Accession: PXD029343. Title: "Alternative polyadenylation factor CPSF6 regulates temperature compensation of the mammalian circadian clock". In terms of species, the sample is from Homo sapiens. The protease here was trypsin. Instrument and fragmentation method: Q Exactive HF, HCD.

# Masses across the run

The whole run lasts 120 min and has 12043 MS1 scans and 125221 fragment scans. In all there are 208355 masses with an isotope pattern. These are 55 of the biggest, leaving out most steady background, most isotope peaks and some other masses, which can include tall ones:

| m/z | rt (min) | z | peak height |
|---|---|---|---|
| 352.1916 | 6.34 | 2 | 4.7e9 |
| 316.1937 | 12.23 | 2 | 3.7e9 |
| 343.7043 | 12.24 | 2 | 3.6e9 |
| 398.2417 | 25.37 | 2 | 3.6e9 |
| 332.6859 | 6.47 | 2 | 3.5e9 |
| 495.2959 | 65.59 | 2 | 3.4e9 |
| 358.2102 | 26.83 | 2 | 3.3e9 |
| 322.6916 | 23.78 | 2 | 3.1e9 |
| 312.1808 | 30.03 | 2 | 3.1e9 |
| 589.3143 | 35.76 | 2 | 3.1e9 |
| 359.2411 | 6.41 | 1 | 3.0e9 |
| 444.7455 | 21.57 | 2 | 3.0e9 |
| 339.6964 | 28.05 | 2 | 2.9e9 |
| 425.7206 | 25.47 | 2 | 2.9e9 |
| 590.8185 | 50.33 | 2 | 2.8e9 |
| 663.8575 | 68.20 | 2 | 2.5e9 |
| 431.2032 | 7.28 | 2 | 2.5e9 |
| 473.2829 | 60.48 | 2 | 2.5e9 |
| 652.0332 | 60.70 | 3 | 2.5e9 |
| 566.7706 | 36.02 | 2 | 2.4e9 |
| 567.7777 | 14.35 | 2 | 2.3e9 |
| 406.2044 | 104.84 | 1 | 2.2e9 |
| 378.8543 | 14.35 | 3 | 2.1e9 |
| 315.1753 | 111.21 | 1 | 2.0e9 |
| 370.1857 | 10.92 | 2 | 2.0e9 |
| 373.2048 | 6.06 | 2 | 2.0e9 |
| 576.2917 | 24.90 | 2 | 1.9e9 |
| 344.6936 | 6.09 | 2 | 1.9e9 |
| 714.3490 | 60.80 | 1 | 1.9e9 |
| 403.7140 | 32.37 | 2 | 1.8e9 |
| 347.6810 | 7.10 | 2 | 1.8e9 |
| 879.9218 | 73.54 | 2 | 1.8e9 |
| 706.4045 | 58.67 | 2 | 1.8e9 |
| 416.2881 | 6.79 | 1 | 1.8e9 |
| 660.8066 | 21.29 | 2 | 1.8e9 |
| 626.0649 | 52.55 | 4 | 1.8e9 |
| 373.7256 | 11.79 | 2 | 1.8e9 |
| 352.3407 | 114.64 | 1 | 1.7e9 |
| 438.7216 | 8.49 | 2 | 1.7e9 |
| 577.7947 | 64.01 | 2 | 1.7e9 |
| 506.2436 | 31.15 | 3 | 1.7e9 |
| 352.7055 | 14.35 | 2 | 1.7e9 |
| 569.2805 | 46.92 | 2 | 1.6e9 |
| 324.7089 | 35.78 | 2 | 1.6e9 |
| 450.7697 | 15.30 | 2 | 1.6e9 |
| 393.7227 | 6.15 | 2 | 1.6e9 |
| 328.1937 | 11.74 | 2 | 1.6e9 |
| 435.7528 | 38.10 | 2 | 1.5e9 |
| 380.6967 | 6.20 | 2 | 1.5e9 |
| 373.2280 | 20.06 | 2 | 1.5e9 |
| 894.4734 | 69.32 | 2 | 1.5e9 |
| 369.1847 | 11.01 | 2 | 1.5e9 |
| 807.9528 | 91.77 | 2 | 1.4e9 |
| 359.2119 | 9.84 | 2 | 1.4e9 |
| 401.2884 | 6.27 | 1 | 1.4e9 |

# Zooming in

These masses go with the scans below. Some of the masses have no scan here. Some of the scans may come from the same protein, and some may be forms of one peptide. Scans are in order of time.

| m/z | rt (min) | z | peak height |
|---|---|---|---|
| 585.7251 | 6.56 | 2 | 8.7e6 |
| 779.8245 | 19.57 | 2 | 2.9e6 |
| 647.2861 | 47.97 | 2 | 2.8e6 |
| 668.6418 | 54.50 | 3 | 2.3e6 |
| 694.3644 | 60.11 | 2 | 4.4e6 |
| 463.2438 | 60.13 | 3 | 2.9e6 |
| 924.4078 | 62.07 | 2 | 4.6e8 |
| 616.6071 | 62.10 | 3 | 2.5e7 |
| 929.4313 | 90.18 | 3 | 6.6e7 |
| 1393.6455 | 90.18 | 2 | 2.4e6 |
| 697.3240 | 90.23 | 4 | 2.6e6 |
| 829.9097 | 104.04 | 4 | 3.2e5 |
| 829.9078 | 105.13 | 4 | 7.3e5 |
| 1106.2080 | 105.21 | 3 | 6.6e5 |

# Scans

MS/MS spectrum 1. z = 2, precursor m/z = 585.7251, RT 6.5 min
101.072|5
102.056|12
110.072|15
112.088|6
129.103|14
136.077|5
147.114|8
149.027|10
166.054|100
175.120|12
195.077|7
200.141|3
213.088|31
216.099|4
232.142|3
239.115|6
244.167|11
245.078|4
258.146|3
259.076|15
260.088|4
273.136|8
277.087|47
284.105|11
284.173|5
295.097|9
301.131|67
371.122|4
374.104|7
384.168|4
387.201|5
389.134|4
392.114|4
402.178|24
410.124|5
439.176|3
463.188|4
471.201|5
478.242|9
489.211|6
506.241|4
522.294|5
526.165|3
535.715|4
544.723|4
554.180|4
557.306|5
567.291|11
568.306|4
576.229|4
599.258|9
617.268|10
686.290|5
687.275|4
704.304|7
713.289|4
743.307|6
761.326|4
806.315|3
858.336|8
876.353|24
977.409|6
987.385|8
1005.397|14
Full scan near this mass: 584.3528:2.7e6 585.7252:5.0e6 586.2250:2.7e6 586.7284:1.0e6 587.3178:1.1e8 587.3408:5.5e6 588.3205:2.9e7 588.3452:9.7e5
Interpreted peaks: 101.07 = imm Q, 102.06 = imm E, 110.07 = imm H, 136.08 = imm Y, 166.05 = y1, 216.10 = int. SQ, 239.12 = int. HT, 245.08 = int. DE, 260.09 = int. SGD, 273.14 = a2, 277.09 = y2-18, 295.10 = y2, 301.13 = b2, 384.17 = b3-18, 389.13 = int. SGDE, 392.11 = y3-18, 402.18 = b3, 410.12 = y3, 471.20 = b4-18, 489.21 = b4, 554.18 = y5, 599.26 = b5-18, 617.27 = b5, 686.29 = b6-18, 687.28 = b6-17, 704.30 = b6, 743.31 = b7-18, 761.33 = b7, 806.32 = y8-64, 858.34 = b8-18, 876.35 = b8, 987.39 = b9-18, 1005.40 = b9
Candidate peptides:
- YHTSQSGDEM(+15.99): 99%
Source protein: Heat shock protein HSP 90-beta (HSP90AB1, P08238)

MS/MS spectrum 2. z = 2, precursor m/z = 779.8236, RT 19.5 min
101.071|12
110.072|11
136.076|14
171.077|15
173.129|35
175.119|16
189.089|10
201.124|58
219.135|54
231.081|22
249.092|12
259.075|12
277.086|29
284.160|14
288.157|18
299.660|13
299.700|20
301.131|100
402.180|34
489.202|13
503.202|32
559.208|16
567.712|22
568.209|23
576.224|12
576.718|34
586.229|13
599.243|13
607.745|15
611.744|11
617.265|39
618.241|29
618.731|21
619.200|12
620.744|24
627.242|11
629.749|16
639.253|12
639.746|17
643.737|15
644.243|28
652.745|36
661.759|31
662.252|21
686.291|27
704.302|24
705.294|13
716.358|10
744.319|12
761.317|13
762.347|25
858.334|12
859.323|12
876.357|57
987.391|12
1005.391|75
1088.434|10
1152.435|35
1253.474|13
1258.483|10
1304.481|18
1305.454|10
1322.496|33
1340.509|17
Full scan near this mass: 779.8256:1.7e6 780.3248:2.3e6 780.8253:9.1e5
Relative to scan 1, this peptide measures about 388.20 Da heavier. Recurring here: scan 1's b2, b3, b5, b6, b7, b8 and b9.
Interpreted peaks: 101.07 = imm Q, 110.07 = imm H, 136.08 = imm Y, 171.08 = int. TS-18, 189.09 = int. TS, 201.12 = y2-18, 219.14 = y2, 231.08 = int. M(+15.99)T-18, 249.09 = int. M(+15.99)T, 259.08 = int. EM(+15.99)-18, 277.09 = int. EM(+15.99), 288.16 = y3-18, 301.13 = b2, 402.18 = b3, 503.20 = b9(2+), 567.71 = b10-18(2+), 568.21 = b10-17(2+), 576.72 = b10(2+), 617.27 = b5, 618.24 = b11-18(2+), 618.73 = b11-17(2+), 627.24 = b11(2+), 661.76 = b12-18(2+), 662.25 = b12-17(2+), 686.29 = b6-18, 704.30 = b6, 761.32 = b7, 858.33 = b8-18, 859.32 = b8-17, 876.36 = b8, 987.39 = b9-18, 1005.39 = b9, 1088.43 = b10-64, 1152.44 = b10, 1253.47 = b11, 1322.50 = b12-18, 1340.51 = b12
Candidate peptides:
- YHTSQSGDEM(+15.99)TSLS: 99%
Source protein: Heat shock protein HSP 90-beta (HSP90AB1, P08238)

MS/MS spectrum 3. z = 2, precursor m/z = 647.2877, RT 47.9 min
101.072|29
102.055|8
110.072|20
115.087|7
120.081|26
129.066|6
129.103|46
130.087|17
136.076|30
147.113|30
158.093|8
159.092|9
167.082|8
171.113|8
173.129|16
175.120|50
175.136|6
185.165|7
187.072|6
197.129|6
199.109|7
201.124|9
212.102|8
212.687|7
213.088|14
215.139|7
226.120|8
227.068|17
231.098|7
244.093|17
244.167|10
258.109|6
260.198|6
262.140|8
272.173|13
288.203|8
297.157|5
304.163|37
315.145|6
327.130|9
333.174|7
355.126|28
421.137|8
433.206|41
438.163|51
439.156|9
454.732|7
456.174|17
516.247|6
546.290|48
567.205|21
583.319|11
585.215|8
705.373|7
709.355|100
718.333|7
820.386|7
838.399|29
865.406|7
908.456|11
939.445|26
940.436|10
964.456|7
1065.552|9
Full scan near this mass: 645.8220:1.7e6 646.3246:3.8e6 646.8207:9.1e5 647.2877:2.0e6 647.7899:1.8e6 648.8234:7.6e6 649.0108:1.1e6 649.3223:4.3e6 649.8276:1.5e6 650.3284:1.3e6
Interpreted peaks: 101.07 = imm Q, 102.06 = a1, 136.08 = imm Y, 158.09 = y1-17, 175.12 = y1, 213.09 = int. TE-18, 227.07 = b2, 231.10 = int. TE, 304.16 = y2, 327.13 = a3, 355.13 = b3, 433.21 = y3, 438.16 = b4-18, 456.17 = b4, 546.29 = y4, 567.21 = b5-18, 585.22 = b5, 709.36 = y5, 820.39 = y6-18, 838.40 = y6, 939.45 = y7
Candidate peptides:
- ED(-18.01)QTEYLEER: 60%
- E(-18.01)DQTEYLEER: 30%
Positional isomers that this scan does not fully resolve.
Source protein: Heat shock protein HSP 90-beta (HSP90AB1, P08238) (or a close relative)

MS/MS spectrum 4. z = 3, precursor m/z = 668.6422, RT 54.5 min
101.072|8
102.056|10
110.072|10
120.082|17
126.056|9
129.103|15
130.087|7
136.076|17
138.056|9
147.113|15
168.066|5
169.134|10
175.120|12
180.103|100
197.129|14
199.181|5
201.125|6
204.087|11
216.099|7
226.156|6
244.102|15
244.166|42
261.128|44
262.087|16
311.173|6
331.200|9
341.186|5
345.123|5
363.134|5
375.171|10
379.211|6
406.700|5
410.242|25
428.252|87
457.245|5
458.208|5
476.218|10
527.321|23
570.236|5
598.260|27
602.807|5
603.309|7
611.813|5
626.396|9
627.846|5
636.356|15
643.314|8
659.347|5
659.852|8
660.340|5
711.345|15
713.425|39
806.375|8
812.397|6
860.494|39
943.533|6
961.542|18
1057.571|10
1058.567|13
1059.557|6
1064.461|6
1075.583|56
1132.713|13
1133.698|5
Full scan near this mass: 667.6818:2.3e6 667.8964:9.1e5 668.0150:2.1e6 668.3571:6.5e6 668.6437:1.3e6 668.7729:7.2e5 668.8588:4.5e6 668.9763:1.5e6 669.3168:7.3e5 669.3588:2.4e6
Interpreted peaks: 101.07 = imm Q, 102.06 = imm E, 120.08 = imm F, 129.10 = y1-18, 130.09 = y1-17, 136.08 = imm Y, 147.11 = y1, 406.70 = b7(2+), 457.25 = y3, 598.26 = b5, 643.31 = y5, 711.35 = b6, 806.38 = y6, 812.40 = b7, 1064.46 = y8
Candidate peptides:
- RNPDDITQEEYGEFYK: 90%
Source protein: Heat shock protein HSP 90-beta (HSP90AB1, P08238)

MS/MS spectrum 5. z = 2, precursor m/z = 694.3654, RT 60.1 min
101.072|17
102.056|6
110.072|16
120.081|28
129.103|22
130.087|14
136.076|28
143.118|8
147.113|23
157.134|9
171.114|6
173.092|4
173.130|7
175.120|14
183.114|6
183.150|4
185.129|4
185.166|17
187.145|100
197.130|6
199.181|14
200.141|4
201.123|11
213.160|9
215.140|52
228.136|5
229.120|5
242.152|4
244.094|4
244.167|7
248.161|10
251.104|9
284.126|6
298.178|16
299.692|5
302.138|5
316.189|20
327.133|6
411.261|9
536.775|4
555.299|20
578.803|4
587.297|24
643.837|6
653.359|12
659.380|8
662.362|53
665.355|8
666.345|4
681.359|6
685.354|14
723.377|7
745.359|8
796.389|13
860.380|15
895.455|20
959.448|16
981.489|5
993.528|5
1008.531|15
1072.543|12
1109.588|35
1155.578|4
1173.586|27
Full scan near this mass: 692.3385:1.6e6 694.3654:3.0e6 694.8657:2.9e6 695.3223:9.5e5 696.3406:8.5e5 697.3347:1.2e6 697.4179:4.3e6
Interpreted peaks: 129.10 = y1-18, 130.09 = y1-17, 143.12 = int. GI-28, 147.11 = y1, 171.11 = int. GI, 185.17 = int. IV-28, 187.15 = a2, 197.13 = b2-18, 213.16 = int. IV, 215.14 = b2, 228.14 = int. GIG, 248.16 = y2, 298.18 = b3-18, 316.19 = b3, 411.26 = b4-18, 536.78 = y10(2+), 555.30 = y11-64(2+), 587.30 = y11(2+), 643.84 = y12(2+), 659.38 = y7-64, 662.36 = p-64(2+), 665.36 = b6, 685.35 = p-18(2+), 723.38 = y7, 796.39 = y8-64, 860.38 = y8, 895.46 = y9-64, 959.45 = y9, 993.53 = b10, 1072.54 = y10, 1109.59 = y11-64, 1155.58 = y11-18, 1173.59 = y11
Candidate peptides:
- TLTIVDTGIGM(+15.99)TK + a sodium ion in place of a proton (+21.982 Da) (site open): 45%
- TLTLVDTGIGM(+15.99)TK plus a sodium ion in place of a proton (+21.982 Da), site not determined: 45%
Leucine and isoleucine cannot be told apart here.
Source protein: Heat shock protein HSP 90-beta (HSP90AB1, P08238) (or a close relative)

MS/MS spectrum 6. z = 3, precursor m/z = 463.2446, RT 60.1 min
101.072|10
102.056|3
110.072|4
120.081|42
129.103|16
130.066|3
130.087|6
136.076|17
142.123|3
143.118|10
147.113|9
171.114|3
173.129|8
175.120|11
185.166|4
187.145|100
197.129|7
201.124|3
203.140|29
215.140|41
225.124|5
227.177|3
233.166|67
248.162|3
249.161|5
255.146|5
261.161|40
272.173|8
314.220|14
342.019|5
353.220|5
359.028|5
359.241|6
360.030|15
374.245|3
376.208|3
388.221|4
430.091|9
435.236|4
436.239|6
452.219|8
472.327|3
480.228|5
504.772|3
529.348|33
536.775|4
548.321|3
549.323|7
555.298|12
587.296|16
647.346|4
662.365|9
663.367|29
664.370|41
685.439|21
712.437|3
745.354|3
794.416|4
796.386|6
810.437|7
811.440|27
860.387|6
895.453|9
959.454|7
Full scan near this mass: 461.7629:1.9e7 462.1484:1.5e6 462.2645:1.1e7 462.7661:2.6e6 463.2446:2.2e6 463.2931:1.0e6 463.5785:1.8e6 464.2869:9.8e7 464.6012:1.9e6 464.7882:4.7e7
Interpreted peaks: 129.10 = y1-18, 130.09 = y1-17, 147.11 = y1, 187.15 = a2, 197.13 = b2-18, 215.14 = b2, 248.16 = y2, 388.22 = y4-64, 452.22 = y4, 480.23 = y9(2+), 504.77 = y10-64(2+), 536.78 = y10(2+), 555.30 = y11-64(2+), 587.30 = y11(2+), 647.35 = b6-18, 796.39 = y8-64, 860.39 = y8, 895.45 = y9-64, 959.45 = y9
Candidate peptides:
- TLTIVDTGIGM(+15.99)TK, carrying a sodium ion in place of a proton (+21.982 Da) at an undetermined site: 45%
- TLTLVDTGIGM(+15.99)TK + a sodium ion in place of a proton (+21.982 Da) (site open): 45%
Leucine and isoleucine cannot be told apart here.
Source protein: Heat shock protein HSP 90-beta (HSP90AB1, P08238) (or a close relative)

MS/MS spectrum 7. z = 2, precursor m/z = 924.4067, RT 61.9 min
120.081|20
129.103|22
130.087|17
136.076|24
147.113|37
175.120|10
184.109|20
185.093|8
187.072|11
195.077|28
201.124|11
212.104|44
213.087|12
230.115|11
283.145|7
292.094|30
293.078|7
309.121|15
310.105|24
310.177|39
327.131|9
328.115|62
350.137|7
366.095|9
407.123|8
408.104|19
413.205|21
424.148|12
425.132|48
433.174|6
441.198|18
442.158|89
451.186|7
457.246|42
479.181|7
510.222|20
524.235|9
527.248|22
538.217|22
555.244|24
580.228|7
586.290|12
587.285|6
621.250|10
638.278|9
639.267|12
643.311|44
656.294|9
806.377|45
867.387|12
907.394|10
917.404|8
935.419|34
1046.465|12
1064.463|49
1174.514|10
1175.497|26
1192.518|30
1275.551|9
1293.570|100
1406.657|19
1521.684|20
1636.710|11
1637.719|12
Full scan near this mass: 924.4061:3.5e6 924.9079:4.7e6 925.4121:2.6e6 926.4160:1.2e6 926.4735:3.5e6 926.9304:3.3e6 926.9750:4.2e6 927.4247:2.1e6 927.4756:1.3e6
Against scan 4, this peptide measures about 156.11 Da lighter. Shared peaks include that scan's y1, y3, y5, y6 and y8. Moved by the same mass: scan 4's b5 to 442.16 (b4 here), b6 to 555.24 (b5 here), b7 to 656.29 (b6 here).
Interpreted peaks: 120.08 = imm F, 129.10 = y1-18, 130.09 = y1-17, 136.08 = imm Y, 147.11 = y1, 184.11 = a2, 185.09 = int. PD-28, 187.07 = int. GE, 195.08 = b2-17, 212.10 = b2, 213.09 = int. PD, 230.12 = int. TQ, 309.12 = b3-18, 310.11 = b3-17, 310.18 = y2, 327.13 = b3, 328.12 = int. PDD, 350.14 = int. EYG, 424.15 = b4-18, 425.13 = b4-17, 441.20 = int. PDDI, 442.16 = b4, 457.25 = y3, 479.18 = int. EEYG, 527.25 = a5, 538.22 = b5-17, 555.24 = b5, 586.29 = y4, 638.28 = b6-18, 639.27 = b6-17, 643.31 = y5, 656.29 = b6, 806.38 = y6, 867.39 = y14(2+), 917.40 = y7-18, 935.42 = y7, 1064.46 = y8, 1174.51 = y9-18, 1175.50 = y9-17, 1192.52 = y9, 1275.55 = y10-18, 1293.57 = y10, 1406.66 = y11, 1521.68 = y12, 1636.71 = y13, 1637.72 = y13 iso1
Candidate peptides:
- NPDDITQEEYGEFYK: 99%
Source protein: Heat shock protein HSP 90-beta (HSP90AB1, P08238)

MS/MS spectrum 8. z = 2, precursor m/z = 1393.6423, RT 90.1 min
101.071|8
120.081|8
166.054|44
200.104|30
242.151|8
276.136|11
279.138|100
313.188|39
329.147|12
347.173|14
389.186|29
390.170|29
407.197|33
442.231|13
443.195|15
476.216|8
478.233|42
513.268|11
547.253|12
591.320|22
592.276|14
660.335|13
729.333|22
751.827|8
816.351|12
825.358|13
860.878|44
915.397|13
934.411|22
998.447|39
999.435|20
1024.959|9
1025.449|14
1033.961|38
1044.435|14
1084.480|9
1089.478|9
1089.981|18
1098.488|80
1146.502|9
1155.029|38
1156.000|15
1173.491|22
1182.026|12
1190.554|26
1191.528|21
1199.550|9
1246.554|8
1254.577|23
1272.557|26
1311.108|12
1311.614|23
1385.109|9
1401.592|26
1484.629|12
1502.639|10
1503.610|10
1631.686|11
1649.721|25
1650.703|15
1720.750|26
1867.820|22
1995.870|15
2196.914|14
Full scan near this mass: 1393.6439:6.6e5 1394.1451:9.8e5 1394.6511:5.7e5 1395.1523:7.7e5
Interpreted peaks: 101.07 = imm Q, 120.08 = imm F, 166.05 = y1, 200.10 = int. QA, 242.15 = int. QL, 276.14 = int. FQ, 279.14 = y2, 313.19 = int. IAQ, 329.15 = int. QAE, 347.17 = int. AFQ, 389.19 = y3-18, 390.17 = y3-17, 407.20 = y3, 442.23 = int. QAEI, 476.22 = int. FQAE, 478.23 = y4, 591.32 = y5, 592.28 = b5, 729.33 = b6, 751.83 = b13(2+), 816.35 = b14-18(2+), 825.36 = b14(2+), 860.88 = b15(2+), 915.40 = b8, 934.41 = b16(2+), 998.45 = b17(2+), 1024.96 = b18-18(2+), 1025.45 = b18-17(2+), 1033.96 = b18(2+), 1044.44 = b9, 1089.48 = b19-18(2+), 1089.98 = b19-17(2+), 1098.49 = b19(2+), 1146.50 = b20-17(2+), 1155.03 = b20(2+), 1173.49 = b10, 1182.03 = b21-17(2+), 1190.55 = b21(2+), 1254.58 = b22(2+), 1272.56 = b11, 1311.11 = b23(2+), 1311.61 = b23(2+) iso1, 1385.11 = p-17(2+), 1401.59 = b12, 1484.63 = b13-18, 1502.64 = b13, 1631.69 = b14-18, 1649.72 = b14, 1720.75 = b15, 1867.82 = b16, 1995.87 = b17
Candidate peptides:
- PEEVHHGEEEVETFAFQAEIAQLM(+15.99): 99%
Source protein: Heat shock protein HSP 90-beta (HSP90AB1, P08238)

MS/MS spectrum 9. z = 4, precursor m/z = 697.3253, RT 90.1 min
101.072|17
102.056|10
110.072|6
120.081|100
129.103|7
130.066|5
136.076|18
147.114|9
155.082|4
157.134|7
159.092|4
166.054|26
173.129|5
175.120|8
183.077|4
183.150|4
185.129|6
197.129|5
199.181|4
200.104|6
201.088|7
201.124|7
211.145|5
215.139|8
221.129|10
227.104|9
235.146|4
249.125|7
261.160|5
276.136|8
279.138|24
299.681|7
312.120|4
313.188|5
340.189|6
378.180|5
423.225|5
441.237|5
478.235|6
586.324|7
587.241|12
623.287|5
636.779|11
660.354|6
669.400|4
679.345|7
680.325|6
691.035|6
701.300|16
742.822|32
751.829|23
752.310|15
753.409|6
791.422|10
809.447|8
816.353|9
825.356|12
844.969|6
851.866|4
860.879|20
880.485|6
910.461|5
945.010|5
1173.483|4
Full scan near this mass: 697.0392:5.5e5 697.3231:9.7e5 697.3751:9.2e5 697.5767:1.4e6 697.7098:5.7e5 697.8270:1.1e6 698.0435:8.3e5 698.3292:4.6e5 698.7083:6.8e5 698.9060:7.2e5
Same neutral mass as scan 8, in a different charge state and at about the same time. Shared peaks include scan 8's b10, b13(2+), b14(2+), b15(2+), y1, y2 and y4.
Interpreted peaks: 101.07 = imm Q, 102.06 = imm E, 110.07 = imm H, 120.08 = imm F, 157.13 = int. IA-28, 166.05 = y1, 183.08 = int. AE-18, 185.13 = int. IA, 200.10 = int. QA, 201.09 = int. AE, 215.14 = y2-64, 221.13 = int. TF-28, 227.10 = b2, 249.13 = int. TF, 276.14 = int. FQ, 279.14 = y2, 313.19 = int. IAQ, 478.24 = y4, 587.24 = b10(2+), 623.29 = b16(3+), 636.78 = b11(2+), 701.30 = b12(2+), 742.82 = b13-18(2+), 751.83 = b13(2+), 816.35 = b14-18(2+), 825.36 = b14(2+), 851.87 = b15-18(2+), 860.88 = b15(2+), 1173.48 = b10
Candidate peptides:
- PEEVHHGEEEVETFAFQAEIAQLM(+15.99): 90%
Source protein: Heat shock protein HSP 90-beta (HSP90AB1, P08238)

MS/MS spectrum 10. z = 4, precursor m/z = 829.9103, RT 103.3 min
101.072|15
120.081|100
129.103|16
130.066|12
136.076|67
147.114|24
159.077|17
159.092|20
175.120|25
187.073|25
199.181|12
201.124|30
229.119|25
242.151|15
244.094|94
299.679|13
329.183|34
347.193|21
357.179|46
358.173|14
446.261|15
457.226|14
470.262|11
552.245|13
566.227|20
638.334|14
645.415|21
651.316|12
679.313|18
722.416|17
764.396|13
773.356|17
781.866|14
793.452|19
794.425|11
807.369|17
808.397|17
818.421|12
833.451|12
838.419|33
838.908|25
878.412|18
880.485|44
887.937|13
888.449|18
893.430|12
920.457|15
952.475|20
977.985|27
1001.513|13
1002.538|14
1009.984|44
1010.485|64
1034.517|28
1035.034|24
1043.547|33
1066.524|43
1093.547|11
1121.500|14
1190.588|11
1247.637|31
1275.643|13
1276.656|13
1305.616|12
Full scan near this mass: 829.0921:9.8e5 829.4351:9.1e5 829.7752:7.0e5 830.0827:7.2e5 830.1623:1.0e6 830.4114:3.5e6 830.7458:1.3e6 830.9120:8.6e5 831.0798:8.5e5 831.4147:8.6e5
Interpreted peaks: 101.07 = imm Q, 120.08 = imm F, 129.10 = y1-18, 130.07 = y2-17(2+), 136.08 = imm Y, 147.11 = y1, 244.09 = int. GAD, 329.18 = y3-18, 347.19 = y3, 357.18 = int. GADI, 446.26 = y4, 566.23 = b5, 651.32 = a6, 679.31 = b6, 722.42 = y6, 793.45 = y7, 807.37 = b7, 878.41 = b8, 880.49 = y8, 1043.55 = y9, 1121.50 = b11, 1247.64 = y11
Candidate peptides:
- AFM(+15.99)EALQAGADISM(+15.99)IGQFGVGFYSAYLVAEK: 90%
Source protein: Heat shock protein HSP 90-beta (HSP90AB1, P08238) (or a close relative)

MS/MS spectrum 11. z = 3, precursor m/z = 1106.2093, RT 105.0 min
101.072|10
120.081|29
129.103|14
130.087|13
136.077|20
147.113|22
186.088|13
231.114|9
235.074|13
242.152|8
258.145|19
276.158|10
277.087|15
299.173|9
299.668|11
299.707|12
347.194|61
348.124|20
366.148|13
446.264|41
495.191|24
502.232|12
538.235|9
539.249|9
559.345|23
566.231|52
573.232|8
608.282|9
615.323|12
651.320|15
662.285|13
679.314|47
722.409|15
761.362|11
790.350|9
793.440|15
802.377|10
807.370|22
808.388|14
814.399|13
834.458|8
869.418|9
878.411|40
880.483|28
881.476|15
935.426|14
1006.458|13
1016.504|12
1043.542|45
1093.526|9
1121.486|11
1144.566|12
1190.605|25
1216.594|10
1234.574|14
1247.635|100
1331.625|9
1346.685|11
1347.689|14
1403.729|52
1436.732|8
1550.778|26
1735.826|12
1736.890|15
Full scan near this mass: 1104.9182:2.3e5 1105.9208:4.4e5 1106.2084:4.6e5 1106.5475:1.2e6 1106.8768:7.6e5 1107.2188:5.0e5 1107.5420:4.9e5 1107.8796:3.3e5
Same neutral mass as scan 10, in a different charge state, but 2 min later. Recurring here: that scan's y1, y3, y4, y6, y7, y8, y9 and y11.
Interpreted peaks: 101.07 = imm Q, 120.08 = imm F, 129.10 = y1-18, 130.09 = y1-17, 136.08 = imm Y, 147.11 = y1, 186.09 = int. GQ, 235.07 = int. SM(+15.99), 242.15 = int. LQ, 258.15 = y2-18, 276.16 = y2, 277.09 = int. M(+15.99)E, 299.17 = int. IGQ, 347.19 = y3, 348.12 = int. M(+15.99)EA, 366.15 = b3, 446.26 = y4, 495.19 = b4, 502.23 = b5-64, 538.24 = a5, 559.35 = y5, 566.23 = b5, 615.32 = y11-18(2+), 651.32 = a6, 679.31 = b6, 722.41 = y6, 790.35 = b7-17, 793.44 = y7, 807.37 = b7, 878.41 = b8, 880.48 = y8, 935.43 = b9, 1006.46 = b10, 1043.54 = y9, 1121.49 = b11, 1190.61 = y10, 1234.57 = b12, 1247.64 = y11, 1346.69 = y12, 1347.69 = y12 iso1, 1403.73 = y13, 1550.78 = y14
Candidate peptides:
- AFM(+15.99)EALQAGADISM(+15.99)IGQFGVGFYSAYLVAEK: 99%
Source protein: Heat shock protein HSP 90-beta (HSP90AB1, P08238) (or a close relative)

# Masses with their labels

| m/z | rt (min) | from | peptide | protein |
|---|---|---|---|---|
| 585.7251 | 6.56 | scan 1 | YHTSQSGDEM(+15.99) | HSP90AB1 |
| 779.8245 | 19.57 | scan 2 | YHTSQSGDEM(+15.99)TSLS | HSP90AB1 |
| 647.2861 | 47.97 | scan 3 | ED(-18.01)QTEYLEER (site uncertain) | HSP90AB1 (or a close relative) |
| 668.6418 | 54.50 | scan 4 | RNPDDITQEEYGEFYK | HSP90AB1 |
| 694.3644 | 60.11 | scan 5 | TLTIVDTGIGM(+15.99)TK plus a sodium ion in place of a proton (+21.982 Da), site not determined (I or L uncertain) | HSP90AB1 (or a close relative) |
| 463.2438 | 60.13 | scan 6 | TLTIVDTGIGM(+15.99)TK with a sodium ion in place of a proton (+21.982 Da) (unlocalised) (I or L uncertain) | HSP90AB1 (or a close relative) |
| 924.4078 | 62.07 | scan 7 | NPDDITQEEYGEFYK | HSP90AB1 |
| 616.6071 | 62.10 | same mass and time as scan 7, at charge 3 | NPDDITQEEYGEFYK | HSP90AB1 |
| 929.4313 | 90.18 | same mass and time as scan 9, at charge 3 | PEEVHHGEEEVETFAFQAEIAQLM(+15.99) | HSP90AB1 |
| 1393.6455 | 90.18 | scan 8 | PEEVHHGEEEVETFAFQAEIAQLM(+15.99) | HSP90AB1 |
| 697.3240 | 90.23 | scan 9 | PEEVHHGEEEVETFAFQAEIAQLM(+15.99) | HSP90AB1 |
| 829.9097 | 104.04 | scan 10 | AFM(+15.99)EALQAGADISM(+15.99)IGQFGVGFYSAYLVAEK | HSP90AB1 (or a close relative) |
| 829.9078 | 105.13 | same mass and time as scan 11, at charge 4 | AFM(+15.99)EALQAGADISM(+15.99)IGQFGVGFYSAYLVAEK | HSP90AB1 (or a close relative) |
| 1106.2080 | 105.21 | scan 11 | AFM(+15.99)EALQAGADISM(+15.99)IGQFGVGFYSAYLVAEK | HSP90AB1 (or a close relative) |

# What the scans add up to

- Scans 1, 2, 3, 4, 5, 6, 7, 8, 9, 10 and 11: 8 peptides of Heat shock protein HSP 90-beta (HSP90AB1, P08238). These scans cover residues 2-25, 83-95, 112-142, 187-196, 291-306 and 457-470 of its 724 residues. 3 of the peptides could also come from a close relative.